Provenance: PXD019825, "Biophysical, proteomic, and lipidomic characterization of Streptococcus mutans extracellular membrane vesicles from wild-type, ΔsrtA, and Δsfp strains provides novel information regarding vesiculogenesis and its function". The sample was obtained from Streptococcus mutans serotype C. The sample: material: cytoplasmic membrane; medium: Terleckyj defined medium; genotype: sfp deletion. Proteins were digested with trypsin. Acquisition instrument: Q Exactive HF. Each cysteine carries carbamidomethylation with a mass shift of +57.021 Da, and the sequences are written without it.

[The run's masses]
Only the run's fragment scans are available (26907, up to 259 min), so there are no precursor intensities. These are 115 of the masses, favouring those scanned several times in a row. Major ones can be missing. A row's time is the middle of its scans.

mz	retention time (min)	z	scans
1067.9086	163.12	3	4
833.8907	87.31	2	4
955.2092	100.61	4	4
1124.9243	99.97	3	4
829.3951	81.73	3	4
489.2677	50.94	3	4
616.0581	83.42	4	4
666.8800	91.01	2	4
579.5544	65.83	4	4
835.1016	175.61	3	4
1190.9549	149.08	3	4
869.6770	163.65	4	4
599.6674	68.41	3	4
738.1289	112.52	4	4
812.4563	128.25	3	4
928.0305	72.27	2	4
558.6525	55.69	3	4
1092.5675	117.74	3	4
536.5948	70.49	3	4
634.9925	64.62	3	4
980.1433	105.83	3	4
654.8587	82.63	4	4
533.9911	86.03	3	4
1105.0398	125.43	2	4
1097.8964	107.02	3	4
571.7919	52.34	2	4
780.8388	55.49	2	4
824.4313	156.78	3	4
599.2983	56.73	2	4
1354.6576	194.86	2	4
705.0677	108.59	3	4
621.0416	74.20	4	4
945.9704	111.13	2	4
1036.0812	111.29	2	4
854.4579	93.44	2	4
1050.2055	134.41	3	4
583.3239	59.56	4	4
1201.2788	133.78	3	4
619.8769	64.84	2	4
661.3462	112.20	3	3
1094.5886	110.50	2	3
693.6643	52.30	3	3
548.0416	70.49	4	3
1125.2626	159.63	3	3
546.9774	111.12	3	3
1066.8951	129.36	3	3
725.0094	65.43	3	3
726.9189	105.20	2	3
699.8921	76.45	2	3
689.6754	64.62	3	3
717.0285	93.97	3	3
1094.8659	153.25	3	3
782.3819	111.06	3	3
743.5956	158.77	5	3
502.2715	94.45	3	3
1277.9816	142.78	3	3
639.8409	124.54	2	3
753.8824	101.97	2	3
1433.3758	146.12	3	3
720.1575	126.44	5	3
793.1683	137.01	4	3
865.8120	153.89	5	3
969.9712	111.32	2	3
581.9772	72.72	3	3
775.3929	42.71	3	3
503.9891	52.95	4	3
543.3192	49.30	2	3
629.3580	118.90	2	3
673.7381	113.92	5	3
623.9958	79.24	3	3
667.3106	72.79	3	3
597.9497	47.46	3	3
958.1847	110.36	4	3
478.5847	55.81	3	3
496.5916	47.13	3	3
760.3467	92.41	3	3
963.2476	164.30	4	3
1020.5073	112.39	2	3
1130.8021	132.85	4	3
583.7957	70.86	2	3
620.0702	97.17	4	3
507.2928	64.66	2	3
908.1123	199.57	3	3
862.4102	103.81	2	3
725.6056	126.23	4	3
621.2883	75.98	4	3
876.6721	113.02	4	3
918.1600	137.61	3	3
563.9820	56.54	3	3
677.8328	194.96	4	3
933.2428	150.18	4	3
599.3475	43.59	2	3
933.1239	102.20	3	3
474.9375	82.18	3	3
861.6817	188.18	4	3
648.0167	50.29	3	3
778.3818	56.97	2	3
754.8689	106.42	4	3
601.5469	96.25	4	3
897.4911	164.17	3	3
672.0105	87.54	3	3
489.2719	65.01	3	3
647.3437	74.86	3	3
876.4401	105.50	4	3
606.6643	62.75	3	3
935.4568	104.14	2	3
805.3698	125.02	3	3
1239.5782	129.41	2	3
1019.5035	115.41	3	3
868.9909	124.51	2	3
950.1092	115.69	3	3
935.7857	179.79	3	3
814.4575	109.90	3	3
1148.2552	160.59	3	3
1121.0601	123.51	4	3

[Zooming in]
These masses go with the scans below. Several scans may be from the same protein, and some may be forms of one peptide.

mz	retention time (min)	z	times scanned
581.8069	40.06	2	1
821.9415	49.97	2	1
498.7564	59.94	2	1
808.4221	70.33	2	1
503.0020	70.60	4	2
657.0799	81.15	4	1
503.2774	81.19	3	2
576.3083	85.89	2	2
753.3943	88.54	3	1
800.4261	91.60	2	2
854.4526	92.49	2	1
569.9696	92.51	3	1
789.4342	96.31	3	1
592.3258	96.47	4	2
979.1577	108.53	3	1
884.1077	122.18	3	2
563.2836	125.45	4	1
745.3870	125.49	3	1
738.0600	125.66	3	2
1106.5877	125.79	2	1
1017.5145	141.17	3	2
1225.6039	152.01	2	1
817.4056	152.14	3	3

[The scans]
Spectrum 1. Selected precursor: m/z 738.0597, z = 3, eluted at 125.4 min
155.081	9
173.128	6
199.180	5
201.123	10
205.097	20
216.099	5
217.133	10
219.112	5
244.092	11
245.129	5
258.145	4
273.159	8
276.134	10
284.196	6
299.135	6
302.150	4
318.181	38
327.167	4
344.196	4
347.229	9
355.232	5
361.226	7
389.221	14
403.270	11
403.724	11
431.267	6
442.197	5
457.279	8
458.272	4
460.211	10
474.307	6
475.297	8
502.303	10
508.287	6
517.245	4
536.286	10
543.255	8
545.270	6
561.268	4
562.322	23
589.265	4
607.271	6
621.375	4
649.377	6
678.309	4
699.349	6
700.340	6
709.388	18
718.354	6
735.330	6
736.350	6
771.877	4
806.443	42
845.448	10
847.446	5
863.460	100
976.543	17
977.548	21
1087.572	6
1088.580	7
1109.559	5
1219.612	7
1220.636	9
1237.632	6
What each peak is:
347.23	y3+
562.32	y5+
709.39	y6+
806.44	y7+
403.72	y7++
863.46	y8+
976.54	y9+
205.10	b2+
318.18	b3+
431.27	b4+
502.30	b5+
649.38	b6+
457.28	y4-H2O+
845.45	y8-H2O+
1087.57	y10-NH3+
403.27	a4+
474.31	a5+
621.38	a6+
155.08	int(GP)
173.13	int(SL-CO)
201.12	int(SL)
216.10	int(SQ)
217.13	int(PF-CO)
219.11	int(AF)
244.09	int(DQ)
245.13	int(PF)
276.13	int(AFG)
284.20	int(GLI)
302.15	int(GPF)
355.23	int(GLIA)
389.22	int(IAFG)
561.27	int(PFSQT)
977.55	y9+ isotope
1088.58	y10-NH3+ isotope
First choice: FGLIAFGSSLDQIGPFSQTVK
Certainty: firm, 99%

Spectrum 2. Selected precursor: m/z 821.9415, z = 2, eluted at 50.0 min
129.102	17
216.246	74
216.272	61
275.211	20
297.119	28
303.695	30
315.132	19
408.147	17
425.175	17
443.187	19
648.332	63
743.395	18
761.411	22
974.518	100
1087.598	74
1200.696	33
What each peak is:
275.21	y2+
648.33	y6+
761.41	y7+
974.52	y9+
1087.60	y10+
1200.70	y11+
315.13	b3+
443.19	b4+
129.10	y1-H2O+
743.40	y7-H2O+
297.12	b3-H2O+
425.18	b4-H2O+
First choice: ENAQLLNVISGNDKK
Certainty: firm, 99%

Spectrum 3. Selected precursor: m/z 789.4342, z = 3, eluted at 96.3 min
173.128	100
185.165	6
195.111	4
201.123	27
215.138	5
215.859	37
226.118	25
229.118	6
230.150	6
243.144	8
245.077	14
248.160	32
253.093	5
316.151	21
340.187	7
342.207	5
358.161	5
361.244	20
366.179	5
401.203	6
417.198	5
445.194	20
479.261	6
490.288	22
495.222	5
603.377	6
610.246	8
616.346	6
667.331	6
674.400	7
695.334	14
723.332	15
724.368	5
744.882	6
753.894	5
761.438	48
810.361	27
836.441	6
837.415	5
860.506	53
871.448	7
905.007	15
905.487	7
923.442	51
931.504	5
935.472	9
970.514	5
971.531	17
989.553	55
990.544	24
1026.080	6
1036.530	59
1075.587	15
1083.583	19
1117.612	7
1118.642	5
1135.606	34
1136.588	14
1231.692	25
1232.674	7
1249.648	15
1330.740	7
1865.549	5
What each peak is:
248.16	y2+
361.24	y3+
490.29	y4+
603.38	y5+
674.40	y6+
761.44	y7+
860.51	y8+
989.55	y9+
1231.69	y11+
616.35	y11++
1330.74	y12+
905.01	y16++
1026.08	y18++
1083.58	y19++
201.12	b2+
316.15	b3+
445.19	b4+
695.33	b6+
810.36	b7+
923.44	b8+
1036.53	b9+
1135.61	b10+
1249.65	b11+
753.89	b13++
230.15	y2-H2O+
971.53	y9-H2O+
744.88	b13-H2O++
173.13	a2+
417.20	a4+
215.14	int(LT)
229.12	int(ID)
243.14	int(NK)
245.08	int(DE)
253.09	int(HD)
358.16	int(IDE)
366.18	int(LHD)
401.20	int(SALE)
479.26	int(LHDL)
495.22	int(DELH)
First choice: SIDELHDLLVNKEVSALELTK
Certainty: firm, 99%

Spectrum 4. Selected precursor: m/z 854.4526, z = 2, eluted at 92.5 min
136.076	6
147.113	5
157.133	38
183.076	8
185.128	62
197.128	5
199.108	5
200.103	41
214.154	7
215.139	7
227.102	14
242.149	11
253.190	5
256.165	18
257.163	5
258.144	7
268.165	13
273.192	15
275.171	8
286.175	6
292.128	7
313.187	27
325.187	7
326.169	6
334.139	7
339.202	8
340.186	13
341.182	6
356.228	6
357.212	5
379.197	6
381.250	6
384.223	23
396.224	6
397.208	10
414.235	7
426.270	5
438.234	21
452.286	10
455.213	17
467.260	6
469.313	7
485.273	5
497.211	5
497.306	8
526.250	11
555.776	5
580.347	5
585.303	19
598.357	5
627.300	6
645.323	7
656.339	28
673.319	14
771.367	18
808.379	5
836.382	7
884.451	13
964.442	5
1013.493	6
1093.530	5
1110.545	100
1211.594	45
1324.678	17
What each peak is:
147.11	y1+
275.17	y2+
438.23	y3+
585.30	y4+
656.34	y5+
771.37	y6+
884.45	y7+
1013.49	y8+
1110.55	y9+
555.78	y9++
1211.59	y10+
1324.68	y11+
185.13	b2+
256.17	b3+
384.22	b4+
497.31	b5+
598.36	b6+
257.16	y2-H2O+
258.14	y2-NH3+
580.35	b6-H2O+
157.13	a2+
356.23	a4+
469.31	a5+
197.13	int(LT-H2O)
199.11	int(TP)
200.10	int(AQ)
214.15	int(QL-CO)
215.14	int(LT)
227.10	int(PE)
242.15	int(QL)
292.13	int(YQ)
313.19	int(LAQ)
334.14	int(DAF)
340.19	int(PEI)
414.24	int(AQLT)
426.27	int(LAQL)
455.21	int(PEID)
526.25	int(PEIDA)
673.32	int(PEIDAF)
136.08	immonium Y
First choice: ALAQLTPEIDAFYQK
Certainty: firm, 99%

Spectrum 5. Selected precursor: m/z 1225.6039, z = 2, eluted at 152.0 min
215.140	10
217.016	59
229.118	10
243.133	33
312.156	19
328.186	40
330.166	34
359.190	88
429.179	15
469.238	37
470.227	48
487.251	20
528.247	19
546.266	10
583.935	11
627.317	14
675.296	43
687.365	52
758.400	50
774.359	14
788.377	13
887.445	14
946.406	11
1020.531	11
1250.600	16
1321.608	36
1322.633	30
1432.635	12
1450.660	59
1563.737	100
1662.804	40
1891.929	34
What each peak is:
359.19	y3+
487.25	y4+
687.37	y6+
758.40	y7+
1020.53	y9+
1250.60	y11+
1321.61	y12+
1450.66	y13+
1563.74	y14+
1662.80	y15+
243.13	b2+
330.17	b3+
675.30	b6+
788.38	b7+
887.45	b8+
469.24	y4-H2O+
470.23	y4-NH3+
1432.64	y13-H2O+
312.16	b3-H2O+
215.14	a2+
229.12	int(DL)
328.19	int(VDL)
First choice: IESMVDLVIEADDYVASIQPDK
Certainty: firm, 99%

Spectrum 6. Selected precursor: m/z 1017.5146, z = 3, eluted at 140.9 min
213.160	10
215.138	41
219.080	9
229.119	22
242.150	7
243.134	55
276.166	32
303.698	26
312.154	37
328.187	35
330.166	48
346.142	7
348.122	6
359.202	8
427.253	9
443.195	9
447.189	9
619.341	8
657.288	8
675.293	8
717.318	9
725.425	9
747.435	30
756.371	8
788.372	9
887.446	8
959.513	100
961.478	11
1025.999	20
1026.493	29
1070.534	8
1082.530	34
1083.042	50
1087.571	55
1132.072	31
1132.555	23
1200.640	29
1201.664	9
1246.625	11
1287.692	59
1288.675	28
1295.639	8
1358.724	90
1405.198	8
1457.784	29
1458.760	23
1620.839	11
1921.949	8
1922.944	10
Against scan 5, this peptide measures about 600.33 Da heavier. Recurring here: scan 5's b2+, b3+, b6+ and b8+. Moved by the same mass: scan 5's y3+ to 959.51 (y8+ here), y4+ to 1087.57 (y9+ here), y6+ to 1287.69 (y11+ here), y7+ to 1358.72 (y12+ here), y9+ to 1620.84 (y14+ here).
What each peak is:
276.17	y2+
619.34	y5+
747.44	y6+
959.51	y8+
1087.57	y9+
1287.69	y11+
1358.72	y12+
1457.78	y13+
1620.84	y14+
1921.95	y17+
961.48	y17++
1026.00	y18++
1082.53	y19++
1132.07	y20++
243.13	b2+
330.17	b3+
675.29	b6+
887.45	b8+
1070.53	y9-NH3+
312.15	b3-H2O+
443.20	b4-H2O+
657.29	b6-H2O+
215.14	a2+
213.16	int(LV)
219.08	int(SM)
229.12	int(DL)
242.15	int(IQ)
328.19	int(VDL)
346.14	int(MVD)
348.12	int(ESM)
427.25	int(VDLV)
447.19	int(ESMV)
1026.49	y18++ isotope
1922.94	y17+ isotope
First choice: IESMVDLVIEADDYVASIQPDKTIETR
Certainty: firm, 99%

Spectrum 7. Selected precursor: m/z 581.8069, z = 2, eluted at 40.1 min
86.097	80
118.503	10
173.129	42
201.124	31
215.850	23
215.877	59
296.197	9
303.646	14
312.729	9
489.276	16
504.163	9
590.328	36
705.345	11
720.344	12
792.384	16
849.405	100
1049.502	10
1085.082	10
What each peak is:
489.28	y5+
590.33	y6+
705.35	y7+
792.38	y8+
849.41	y9+
1049.50	y11+
201.12	b2+
296.20	b3-H2O+
173.13	a2+
86.10	immonium L/I
First choice: LSLGSDTGGSIR
Certainty: firm, 99%

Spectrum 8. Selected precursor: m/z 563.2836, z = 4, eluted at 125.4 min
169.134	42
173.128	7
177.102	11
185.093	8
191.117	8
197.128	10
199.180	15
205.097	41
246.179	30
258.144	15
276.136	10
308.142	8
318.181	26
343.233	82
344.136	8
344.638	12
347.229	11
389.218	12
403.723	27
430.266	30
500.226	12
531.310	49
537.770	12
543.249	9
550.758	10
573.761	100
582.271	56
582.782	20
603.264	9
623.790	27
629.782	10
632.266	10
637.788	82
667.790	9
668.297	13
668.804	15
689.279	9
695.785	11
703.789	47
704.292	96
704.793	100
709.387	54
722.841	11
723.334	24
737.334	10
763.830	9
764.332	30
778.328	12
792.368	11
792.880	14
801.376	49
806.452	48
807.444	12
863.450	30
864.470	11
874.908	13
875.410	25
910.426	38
Relative to scan 1, this peptide measures about 37.95 Da heavier. The peaks in common include that scan's b2+, b3+, y3+, y6+ and y7++.
What each peak is:
246.18	y2+
347.23	y3+
709.39	y6+
403.72	y7++
801.38	y15++
874.91	y16++
910.43	y17++
205.10	b2+
318.18	b3+
792.37	y15-H2O++
177.10	a2+
276.14	int(AFG)
389.22	int(IAFG)
875.41	y16++ isotope
First choice: FGLIAFGSSLDQIGPFSQTVK with a calcium ion in place of two protons (+37.947 Da); the site is not settled
Certainty: good, 90%

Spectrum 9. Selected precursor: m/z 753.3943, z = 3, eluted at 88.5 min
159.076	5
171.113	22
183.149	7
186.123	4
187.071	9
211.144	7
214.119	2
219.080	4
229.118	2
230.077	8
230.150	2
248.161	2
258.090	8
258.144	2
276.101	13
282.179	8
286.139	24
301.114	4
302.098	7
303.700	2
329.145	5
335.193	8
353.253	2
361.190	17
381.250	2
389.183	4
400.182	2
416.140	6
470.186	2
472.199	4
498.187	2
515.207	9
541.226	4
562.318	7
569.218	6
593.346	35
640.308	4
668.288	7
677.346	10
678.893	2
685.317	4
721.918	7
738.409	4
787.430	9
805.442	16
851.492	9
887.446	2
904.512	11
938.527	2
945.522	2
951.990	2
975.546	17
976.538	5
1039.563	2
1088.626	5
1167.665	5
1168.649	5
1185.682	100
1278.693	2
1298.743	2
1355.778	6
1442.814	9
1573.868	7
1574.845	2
What each peak is:
248.16	y2+
335.19	y3+
562.32	y5+
677.35	y6+
805.44	y7+
904.51	y8+
975.55	y9+
1088.63	y10+
1185.68	y11+
593.35	y11++
1298.74	y12+
1355.78	y13+
1442.81	y14+
721.92	y14++
1573.87	y15+
787.43	y15++
171.11	b2+
286.14	b3+
472.20	b5+
685.32	b7+
230.15	y2-H2O+
1167.67	y11-H2O+
1168.65	y11-NH3+
569.22	b6-NH3+
668.29	b7-NH3+
258.14	a3+
159.08	int(DA-CO)
183.15	int(IP-CO)
186.12	int(NV-CO)
187.07	int(DA)
211.14	int(IP)
214.12	int(NV)
219.08	int(MS)
229.12	int(ID)
230.08	int(DN)
258.09	int(MSG-H2O)
276.10	int(MSG)
282.18	int(PLA)
301.11	int(ADN)
302.10	int(DAD)
329.15	int(DNV)
381.25	int(GIPL)
389.18	int(MSGI)
400.18	int(ADNV)
416.14	int(DADN)
First choice: GIDADNVMSGIPLAVKDNISTK
Certainty: firm, 99%

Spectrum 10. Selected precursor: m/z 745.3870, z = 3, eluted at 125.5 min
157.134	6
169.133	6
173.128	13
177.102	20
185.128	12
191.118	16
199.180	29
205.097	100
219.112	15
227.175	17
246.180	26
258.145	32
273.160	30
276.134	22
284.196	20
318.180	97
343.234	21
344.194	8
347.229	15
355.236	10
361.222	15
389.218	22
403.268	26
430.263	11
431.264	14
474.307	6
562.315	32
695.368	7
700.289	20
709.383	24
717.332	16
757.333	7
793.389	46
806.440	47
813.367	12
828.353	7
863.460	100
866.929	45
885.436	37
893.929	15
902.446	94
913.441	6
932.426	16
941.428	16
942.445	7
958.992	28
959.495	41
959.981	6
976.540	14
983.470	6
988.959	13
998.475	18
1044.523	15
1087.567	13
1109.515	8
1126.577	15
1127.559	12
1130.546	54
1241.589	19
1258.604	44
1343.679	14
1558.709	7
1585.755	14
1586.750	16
Relative to scan 1, the neutral mass is about 21.98 Da heavier. Recurring here: scan 1's b3+, b4+, y3+, y5+, y6+, y7+, y8+ and y9+.
What each peak is:
246.18	y2+
347.23	y3+
562.32	y5+
709.38	y6+
806.44	y7+
863.46	y8+
976.54	y9+
793.39	y15++
866.93	y16++
902.45	y17++
958.99	y18++
205.10	b2+
318.18	b3+
431.26	b4+
1130.55	b11+
1258.60	b12+
1087.57	y10-NH3+
893.93	y17-NH3++
177.10	a2+
403.27	a4+
157.13	int(IA-CO)
185.13	int(IA)
191.12	int(AF-CO)
199.18	int(LI-CO)
219.11	int(AF)
227.18	int(LI)
276.13	int(AFG)
284.20	int(GLI)
389.22	int(IAFG)
959.50	y18++ isotope
First choice: FGLIAFGSSLDQIGPFSQTVK, carrying a sodium ion in place of a proton (+21.982 Da) at an undetermined site
Certainty: good, 90%

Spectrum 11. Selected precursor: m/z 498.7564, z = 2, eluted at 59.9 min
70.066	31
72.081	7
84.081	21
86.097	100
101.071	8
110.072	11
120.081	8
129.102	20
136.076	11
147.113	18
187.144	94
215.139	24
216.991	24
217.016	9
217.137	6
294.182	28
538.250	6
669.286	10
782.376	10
What each peak is:
147.11	y1+
294.18	y2+
538.25	y4+
669.29	y5+
782.38	y6+
215.14	b2+
129.10	y1-H2O+
187.14	a2+
84.08	immonium K-NH3
86.10	immonium L/I
120.08	immonium F
First choice: TLIMEDFK
Certainty: firm, 99%

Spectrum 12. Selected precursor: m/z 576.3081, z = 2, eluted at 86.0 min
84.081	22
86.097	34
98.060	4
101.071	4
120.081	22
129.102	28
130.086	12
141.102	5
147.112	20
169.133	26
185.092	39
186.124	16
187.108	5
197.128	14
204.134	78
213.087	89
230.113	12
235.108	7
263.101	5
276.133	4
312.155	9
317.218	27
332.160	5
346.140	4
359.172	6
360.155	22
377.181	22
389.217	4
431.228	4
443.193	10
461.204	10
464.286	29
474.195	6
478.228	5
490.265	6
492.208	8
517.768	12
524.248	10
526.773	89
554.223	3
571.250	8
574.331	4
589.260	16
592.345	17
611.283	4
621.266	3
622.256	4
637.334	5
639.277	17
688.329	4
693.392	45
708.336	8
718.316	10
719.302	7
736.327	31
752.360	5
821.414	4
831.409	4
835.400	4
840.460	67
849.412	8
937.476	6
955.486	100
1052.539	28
What each peak is:
147.11	y1+
204.13	y2+
317.22	y3+
464.29	y4+
592.35	y5+
693.39	y6+
840.46	y7+
955.49	y8+
1052.54	y9+
526.77	y9++
197.13	b2+
312.16	b3+
688.33	b6+
835.40	b7+
129.10	y1-H2O+
130.09	y1-NH3+
186.12	y2-H2O+
187.11	y2-NH3+
937.48	y8-H2O+
517.77	y9-H2O++
169.13	a2+
185.09	int(PD-CO)
213.09	int(PD)
230.11	int(TQ)
235.11	int(DF-CO)
263.10	int(DF)
276.13	int(QF)
359.17	int(FTQ-H2O)
360.16	int(PDF)
377.18	int(FTQ)
389.22	int(QFI)
461.20	int(PDFT)
490.27	int(TQFI)
492.21	int(DFTQ)
524.25	int(FTQF)
589.26	int(PDFTQ)
736.33	int(PDFTQF)
84.08	immonium K-NH3
86.10	immonium L/I
101.07	immonium Q
120.08	immonium F
First choice: VPDFTQFIGK
Certainty: firm, 99%

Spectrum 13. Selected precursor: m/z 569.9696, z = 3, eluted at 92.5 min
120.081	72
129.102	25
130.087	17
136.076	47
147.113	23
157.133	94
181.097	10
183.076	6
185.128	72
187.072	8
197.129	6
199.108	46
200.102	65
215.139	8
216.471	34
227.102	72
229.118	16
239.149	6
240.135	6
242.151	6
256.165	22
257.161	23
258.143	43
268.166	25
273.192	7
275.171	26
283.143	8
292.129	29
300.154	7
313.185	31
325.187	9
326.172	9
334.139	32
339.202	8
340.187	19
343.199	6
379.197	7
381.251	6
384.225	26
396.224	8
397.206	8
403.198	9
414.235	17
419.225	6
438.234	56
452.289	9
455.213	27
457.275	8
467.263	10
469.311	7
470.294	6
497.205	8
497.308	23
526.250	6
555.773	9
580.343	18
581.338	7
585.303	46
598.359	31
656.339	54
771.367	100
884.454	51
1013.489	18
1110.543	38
The same neutral mass as scan 4, in a different charge state and at about the same time. Shared peaks include scan 4's y3+, y4+, y5+, y6+, y7+, y8+, y9+ and y9++.
What each peak is:
147.11	y1+
275.17	y2+
438.23	y3+
585.30	y4+
656.34	y5+
771.37	y6+
884.45	y7+
1013.49	y8+
1110.54	y9+
555.77	y9++
185.13	b2+
256.17	b3+
384.23	b4+
497.31	b5+
598.36	b6+
129.10	y1-H2O+
130.09	y1-NH3+
257.16	y2-H2O+
258.14	y2-NH3+
580.34	b6-H2O+
157.13	a2+
469.31	a5+
181.10	int(TP-H2O)
187.07	int(DA)
197.13	int(LT-H2O)
199.11	int(TP)
200.10	int(AQ)
215.14	int(LT)
227.10	int(PE)
229.12	int(ID)
242.15	int(QL)
292.13	int(YQ)
300.15	int(IDA)
313.19	int(LAQ)
325.19	int(QLT-H2O)
334.14	int(DAF)
340.19	int(PEI)
343.20	int(QLT)
414.24	int(AQLT)
455.21	int(PEID)
497.21	int(DAFY)
526.25	int(PEIDA)
120.08	immonium F
136.08	immonium Y
First choice: ALAQLTPEIDAFYQK
Certainty: firm, 99%

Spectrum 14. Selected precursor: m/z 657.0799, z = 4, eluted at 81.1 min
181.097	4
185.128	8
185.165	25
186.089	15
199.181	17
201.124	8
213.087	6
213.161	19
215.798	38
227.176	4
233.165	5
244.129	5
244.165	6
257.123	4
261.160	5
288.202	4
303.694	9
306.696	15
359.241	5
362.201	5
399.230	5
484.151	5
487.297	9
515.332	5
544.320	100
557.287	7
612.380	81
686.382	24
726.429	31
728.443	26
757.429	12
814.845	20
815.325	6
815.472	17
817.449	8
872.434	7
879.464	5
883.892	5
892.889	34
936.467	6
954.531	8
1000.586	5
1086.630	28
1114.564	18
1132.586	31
What each peak is:
288.20	y2+
359.24	y3+
487.30	y4+
544.32	y5+
728.44	y7+
814.85	b15++
892.89	b17++
883.89	b17-H2O++
257.12	int(GQA)
First choice: ADGDLHVDSHHTVEDVGIALGQALR
Certainty: good, 90%
Likely interfering peptide: IFIKGEEISDLNPVQLR (3+), giving b2+ 261.16, y4+ 515.33, y5+ 612.38, y6+ 726.43, b7+ 817.45, y8+ 954.53, b10+ 1132.59

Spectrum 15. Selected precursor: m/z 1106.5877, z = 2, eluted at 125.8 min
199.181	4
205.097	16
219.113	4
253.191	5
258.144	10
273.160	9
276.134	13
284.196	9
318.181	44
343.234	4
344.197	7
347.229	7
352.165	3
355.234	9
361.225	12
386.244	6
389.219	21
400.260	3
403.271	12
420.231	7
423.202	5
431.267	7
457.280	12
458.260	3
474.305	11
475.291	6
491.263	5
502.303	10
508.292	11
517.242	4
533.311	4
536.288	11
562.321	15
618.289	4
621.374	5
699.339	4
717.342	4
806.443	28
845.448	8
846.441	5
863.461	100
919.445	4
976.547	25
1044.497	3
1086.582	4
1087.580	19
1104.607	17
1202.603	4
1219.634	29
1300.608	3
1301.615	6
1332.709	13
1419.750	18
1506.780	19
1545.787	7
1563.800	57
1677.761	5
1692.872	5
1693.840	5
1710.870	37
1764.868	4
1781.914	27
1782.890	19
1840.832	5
Same neutral mass as scan 1, at another charge and at about the same time. The peaks in common include that scan's b3+, b4+, b5+, y3+, y5+, y7+, y8+ and y9+.
What each peak is:
347.23	y3+
475.29	y4+
562.32	y5+
806.44	y7+
863.46	y8+
976.55	y9+
1104.61	y10+
1219.63	y11+
1332.71	y12+
1419.75	y13+
1506.78	y14+
1563.80	y15+
1710.87	y16+
1781.91	y17+
205.10	b2+
318.18	b3+
431.27	b4+
502.30	b5+
457.28	y4-H2O+
458.26	y4-NH3+
845.45	y8-H2O+
846.44	y8-NH3+
1087.58	y10-NH3+
1202.60	y11-NH3+
1545.79	y15-H2O+
1692.87	y16-H2O+
1693.84	y16-NH3+
1764.87	y17-NH3+
403.27	a4+
474.31	a5+
219.11	int(AF)
276.13	int(AFG)
284.20	int(GLI)
355.23	int(GLIA)
389.22	int(IAFG)
First choice: FGLIAFGSSLDQIGPFSQTVK
Certainty: firm, 99%

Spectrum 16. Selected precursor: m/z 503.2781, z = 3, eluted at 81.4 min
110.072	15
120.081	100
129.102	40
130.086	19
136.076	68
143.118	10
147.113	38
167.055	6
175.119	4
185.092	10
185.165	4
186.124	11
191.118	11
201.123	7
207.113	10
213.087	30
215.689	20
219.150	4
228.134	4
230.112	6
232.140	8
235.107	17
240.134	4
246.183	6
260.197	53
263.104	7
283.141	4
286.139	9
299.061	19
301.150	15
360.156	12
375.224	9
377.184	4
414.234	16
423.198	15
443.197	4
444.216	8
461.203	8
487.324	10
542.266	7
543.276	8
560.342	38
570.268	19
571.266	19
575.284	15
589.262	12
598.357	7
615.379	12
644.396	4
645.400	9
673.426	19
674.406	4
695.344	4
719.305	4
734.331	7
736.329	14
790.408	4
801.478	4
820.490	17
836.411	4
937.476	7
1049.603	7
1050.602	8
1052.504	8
Relative to scan 12, this peptide measures about 356.21 Da heavier. Shared peaks include scan 12's y1+. Shifted by that mass: that scan's y2+ to 560.34 (y5+ here), y3+ to 673.43 (y6+ here), y4+ to 820.49 (y7+ here), y6+ to 1049.60 (y9+ here).
What each peak is:
147.11	y1+
260.20	y2+
375.22	y3+
560.34	y5+
673.43	y6+
820.49	y7+
1049.60	y9+
129.10	y1-H2O+
130.09	y1-NH3+
542.27	b5-H2O+
301.15	int(GKD)
360.16	int(PDF)
377.18	int(FTQ)
414.23	int(IGKD)
461.20	int(PDFT)
589.26	int(PDFTQ)
736.33	int(PDFTQF)
120.08	immonium F
1050.60	y9+ isotope
First choice: VPDFTQFIGKDIK
Certainty: firm, 99%

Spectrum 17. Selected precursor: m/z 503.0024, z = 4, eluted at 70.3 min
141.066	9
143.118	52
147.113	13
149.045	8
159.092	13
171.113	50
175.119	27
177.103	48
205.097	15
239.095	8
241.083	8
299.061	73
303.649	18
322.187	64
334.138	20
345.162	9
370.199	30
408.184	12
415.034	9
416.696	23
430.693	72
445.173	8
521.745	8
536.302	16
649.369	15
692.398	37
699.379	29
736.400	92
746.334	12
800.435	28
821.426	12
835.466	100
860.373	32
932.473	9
What each peak is:
147.11	y1+
692.40	y6+
345.16	b5++
746.33	b6+
860.37	b7+
430.69	b7++
932.47	y8-NH3+
370.20	b3-H2O+
521.75	b9-H2O++
334.14	int(EGF)
159.09	immonium W
First choice: HIHWDGNLSQEGFEIVK
Certainty: good, 90%

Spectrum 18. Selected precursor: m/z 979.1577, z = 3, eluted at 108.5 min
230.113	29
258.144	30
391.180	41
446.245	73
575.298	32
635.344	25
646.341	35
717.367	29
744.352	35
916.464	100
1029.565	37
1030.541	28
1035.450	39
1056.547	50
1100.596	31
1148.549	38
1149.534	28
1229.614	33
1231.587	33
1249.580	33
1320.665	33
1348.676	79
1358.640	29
What each peak is:
391.18	y3+
575.30	y5+
646.34	y6+
717.37	y7+
916.46	y9+
1029.57	y10+
1100.60	y11+
1229.61	y12+
744.35	b6+
1035.45	b9+
1148.55	b10+
1249.58	b11+
1348.68	b12+
258.14	y2-H2O+
1231.59	b11-H2O+
1320.67	a12+
230.11	int(TQ)
First choice: EREETVGSFITVTQEEALAQAAAIDEK
Certainty: good, 90%

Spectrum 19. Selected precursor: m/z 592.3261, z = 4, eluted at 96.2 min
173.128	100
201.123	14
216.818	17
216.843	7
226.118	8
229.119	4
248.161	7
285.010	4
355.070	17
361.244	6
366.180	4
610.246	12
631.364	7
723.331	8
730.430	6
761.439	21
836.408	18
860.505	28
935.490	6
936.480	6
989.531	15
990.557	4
The same neutral mass as scan 3, in a different charge state and at about the same time. The peaks in common include that scan's b2+, y2+, y3+, y7+ and y8+.
What each peak is:
248.16	y2+
361.24	y3+
761.44	y7+
860.51	y8+
201.12	b2+
173.13	a2+
229.12	int(ID)
First choice: SIDELHDLLVNKEVSALELTK
Certainty: good, 90%

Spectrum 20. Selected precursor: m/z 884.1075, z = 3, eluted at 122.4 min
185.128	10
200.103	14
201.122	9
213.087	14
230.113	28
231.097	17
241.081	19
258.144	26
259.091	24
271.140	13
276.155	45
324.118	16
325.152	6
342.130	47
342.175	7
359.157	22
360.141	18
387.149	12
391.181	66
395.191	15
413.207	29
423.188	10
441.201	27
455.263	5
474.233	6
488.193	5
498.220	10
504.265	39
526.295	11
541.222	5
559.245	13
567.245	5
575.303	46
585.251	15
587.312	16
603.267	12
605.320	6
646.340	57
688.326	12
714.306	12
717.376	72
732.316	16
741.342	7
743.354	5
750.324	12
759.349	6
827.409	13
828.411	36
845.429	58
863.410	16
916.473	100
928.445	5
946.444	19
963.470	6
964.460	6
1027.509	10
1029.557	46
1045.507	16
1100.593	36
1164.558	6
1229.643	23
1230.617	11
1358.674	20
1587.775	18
Compared with scan 18, this peptide measures about 285.15 Da lighter. Shared peaks include that scan's y3+, y5+, y6+, y7+, y9+, y10+ and y11+. Moved by the same mass: scan 18's b10+ to 863.41 (b8+ here).
What each peak is:
276.16	y2+
391.18	y3+
504.27	y4+
575.30	y5+
646.34	y6+
717.38	y7+
845.43	y8+
916.47	y9+
1029.56	y10+
1100.59	y11+
1229.64	y12+
1358.67	y13+
1587.78	y15+
259.09	b2+
360.14	b3+
603.27	b6+
750.32	b7+
863.41	b8+
964.46	b9+
258.14	y2-H2O+
828.41	y8-NH3+
241.08	b2-H2O+
342.13	b3-H2O+
441.20	b4-H2O+
498.22	b5-H2O+
585.25	b6-H2O+
732.32	b7-H2O+
946.44	b9-H2O+
1045.51	b10-H2O+
231.10	a2+
185.13	int(AL)
200.10	int(AQ)
201.12	int(TV)
230.11	int(TQ)
271.14	int(AQA)
342.18	int(AQAA)
359.16	int(TQE)
387.15	int(QEE)
First choice: EETVGSFITVTQEEALAQAAAIDEK
Certainty: firm, 99%

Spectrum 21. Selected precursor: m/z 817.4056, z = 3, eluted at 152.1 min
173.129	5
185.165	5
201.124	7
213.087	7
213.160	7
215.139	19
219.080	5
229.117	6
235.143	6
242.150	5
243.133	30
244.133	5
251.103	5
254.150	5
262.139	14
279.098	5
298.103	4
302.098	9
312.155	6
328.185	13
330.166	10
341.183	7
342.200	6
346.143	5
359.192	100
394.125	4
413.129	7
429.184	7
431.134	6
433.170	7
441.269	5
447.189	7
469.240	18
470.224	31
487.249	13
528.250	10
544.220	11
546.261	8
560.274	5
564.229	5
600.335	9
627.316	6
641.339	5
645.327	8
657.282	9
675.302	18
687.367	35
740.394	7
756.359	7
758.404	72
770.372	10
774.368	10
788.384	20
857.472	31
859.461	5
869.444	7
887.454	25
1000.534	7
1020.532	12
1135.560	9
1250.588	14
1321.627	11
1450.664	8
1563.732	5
The same neutral mass as scan 5, in a different charge state and at about the same time. Recurring here: scan 5's y3+, y4+, y6+, y7+, y9+, y11+, y12+ and y13+.
What each peak is:
262.14	y2+
359.19	y3+
487.25	y4+
600.34	y5+
687.37	y6+
758.40	y7+
857.47	y8+
1020.53	y9+
1135.56	y10+
1250.59	y11+
1321.63	y12+
1450.66	y13+
243.13	b2+
330.17	b3+
560.27	b5+
675.30	b6+
788.38	b7+
887.45	b8+
1000.53	b9+
341.18	y3-H2O+
469.24	y4-H2O+
470.22	y4-NH3+
740.39	y7-H2O+
312.16	b3-H2O+
770.37	b7-H2O+
869.44	b8-H2O+
215.14	a2+
859.46	a8+
173.13	int(SI-CO)
185.17	int(LV-CO)
201.12	int(SI)
213.09	int(PD)
213.16	int(LV)
219.08	int(SM)
229.12	int(DL)
242.15	int(IQ)
251.10	int(DY-CO)
279.10	int(DY)
302.10	int(ADD)
328.19	int(VDL)
342.20	int(VIE)
346.14	int(MVD)
394.13	int(DDY)
441.27	int(DLVI)
447.19	int(ESMV)
First choice: IESMVDLVIEADDYVASIQPDK
Certainty: firm, 99%

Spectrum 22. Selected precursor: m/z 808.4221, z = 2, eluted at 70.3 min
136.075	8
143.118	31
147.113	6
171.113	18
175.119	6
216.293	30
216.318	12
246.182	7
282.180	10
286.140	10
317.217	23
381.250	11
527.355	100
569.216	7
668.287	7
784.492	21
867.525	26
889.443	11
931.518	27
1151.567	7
Against scan 9, the neutral mass is about 642.33 Da lighter. Recurring here: that scan's b2+ and b3+. Moved by the same mass: that scan's y15+ to 931.52 (y9+ here).
What each peak is:
147.11	y1+
246.18	y2+
317.22	y3+
527.36	y5+
784.49	y8+
931.52	y9+
171.11	b2+
286.14	b3+
867.53	y9-CH4SO+
569.22	b6-NH3+
668.29	b7-NH3+
143.12	a2+
282.18	int(PLA)
381.25	int(GIPL)
First choice: GIDADNVM[Oxidation]SGIPLAVK
Certainty: firm, 99%

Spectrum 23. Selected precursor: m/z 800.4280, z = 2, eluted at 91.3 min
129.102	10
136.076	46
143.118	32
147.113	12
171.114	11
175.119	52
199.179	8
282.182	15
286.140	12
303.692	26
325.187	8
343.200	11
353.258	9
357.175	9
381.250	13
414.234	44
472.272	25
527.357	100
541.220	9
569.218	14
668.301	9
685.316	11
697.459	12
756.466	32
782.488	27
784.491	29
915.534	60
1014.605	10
Relative to scan 22, this peptide measures about 15.99 Da lighter. Shared peaks include that scan's b2+, b3+, y1+, y5+ and y8+. Moved by the same mass: that scan's y9+ to 915.53.
What each peak is:
147.11	y1+
527.36	y5+
697.46	y7+
784.49	y8+
915.53	y9+
1014.61	y10+
171.11	b2+
286.14	b3+
357.18	b4+
685.32	b7+
129.10	y1-H2O+
569.22	b6-NH3+
668.30	b7-NH3+
143.12	a2+
282.18	int(PLA)
381.25	int(GIPL)
First choice: GIDADNVMSGIPLAVK
Certainty: firm, 99%

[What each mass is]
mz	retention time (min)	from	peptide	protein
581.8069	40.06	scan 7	LSLGSDTGGSIR	gatA
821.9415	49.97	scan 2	ENAQLLNVISGNDKK	gatA
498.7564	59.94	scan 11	TLIMEDFK	gatA
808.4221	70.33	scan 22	GIDADNVM[Oxidation]SGIPLAVK	gatA
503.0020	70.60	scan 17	HIHWDGNLSQEGFEIVK	YrdC-like domain-containing protein (Q8DTG7)
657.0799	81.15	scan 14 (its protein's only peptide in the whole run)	ADGDLHVDSHHTVEDVGIALGQALR	hisB (rests on one peptide)
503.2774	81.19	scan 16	VPDFTQFIGKDIK	gatA
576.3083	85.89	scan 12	VPDFTQFIGK	gatA
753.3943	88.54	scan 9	GIDADNVMSGIPLAVKDNISTK	gatA
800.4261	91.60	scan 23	GIDADNVMSGIPLAVK	gatA
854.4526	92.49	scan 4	ALAQLTPEIDAFYQK	YrdC-like domain-containing protein (Q8DTG7)
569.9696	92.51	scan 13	ALAQLTPEIDAFYQK	YrdC-like domain-containing protein (Q8DTG7)
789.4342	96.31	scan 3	SIDELHDLLVNKEVSALELTK	gatA
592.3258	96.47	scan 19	SIDELHDLLVNKEVSALELTK	gatA
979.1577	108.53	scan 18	EREETVGSFITVTQEEALAQAAAIDEK	gatA
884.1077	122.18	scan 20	EETVGSFITVTQEEALAQAAAIDEK	gatA
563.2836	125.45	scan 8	FGLIAFGSSLDQIGPFSQTVK and a calcium ion in place of two protons (+37.947 Da), position not fixed by the fragments	gatA
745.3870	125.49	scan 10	FGLIAFGSSLDQIGPFSQTVK + a sodium ion in place of a proton (+21.982 Da) (site open)	gatA
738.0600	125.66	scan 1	FGLIAFGSSLDQIGPFSQTVK	gatA
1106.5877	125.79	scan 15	FGLIAFGSSLDQIGPFSQTVK	gatA
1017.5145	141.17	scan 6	IESMVDLVIEADDYVASIQPDKTIETR	YrdC-like domain-containing protein (Q8DTG7)
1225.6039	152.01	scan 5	IESMVDLVIEADDYVASIQPDK	YrdC-like domain-containing protein (Q8DTG7)
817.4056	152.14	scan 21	IESMVDLVIEADDYVASIQPDK	YrdC-like domain-containing protein (Q8DTG7)

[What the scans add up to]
- Scans 1, 2, 3, 7, 8, 9, 10, 11, 12, 15, 16, 18, 19, 20, 22 and 23: 11 peptides of Glutamyl-tRNA(Gln) amidotransferase subunit A (gatA, Q8DSG5). These scans cover residues 7-27, 35-83, 167-178, 199-234, 243-255 and 381-388 of its 488 residues.
- Scans 4, 5, 6, 13, 17 and 21: 4 peptides of YrdC-like domain-containing protein (SMU_1377c, Q8DTG7). These scans cover residues 4-20, 71-85 and 173-199 of its 261 residues.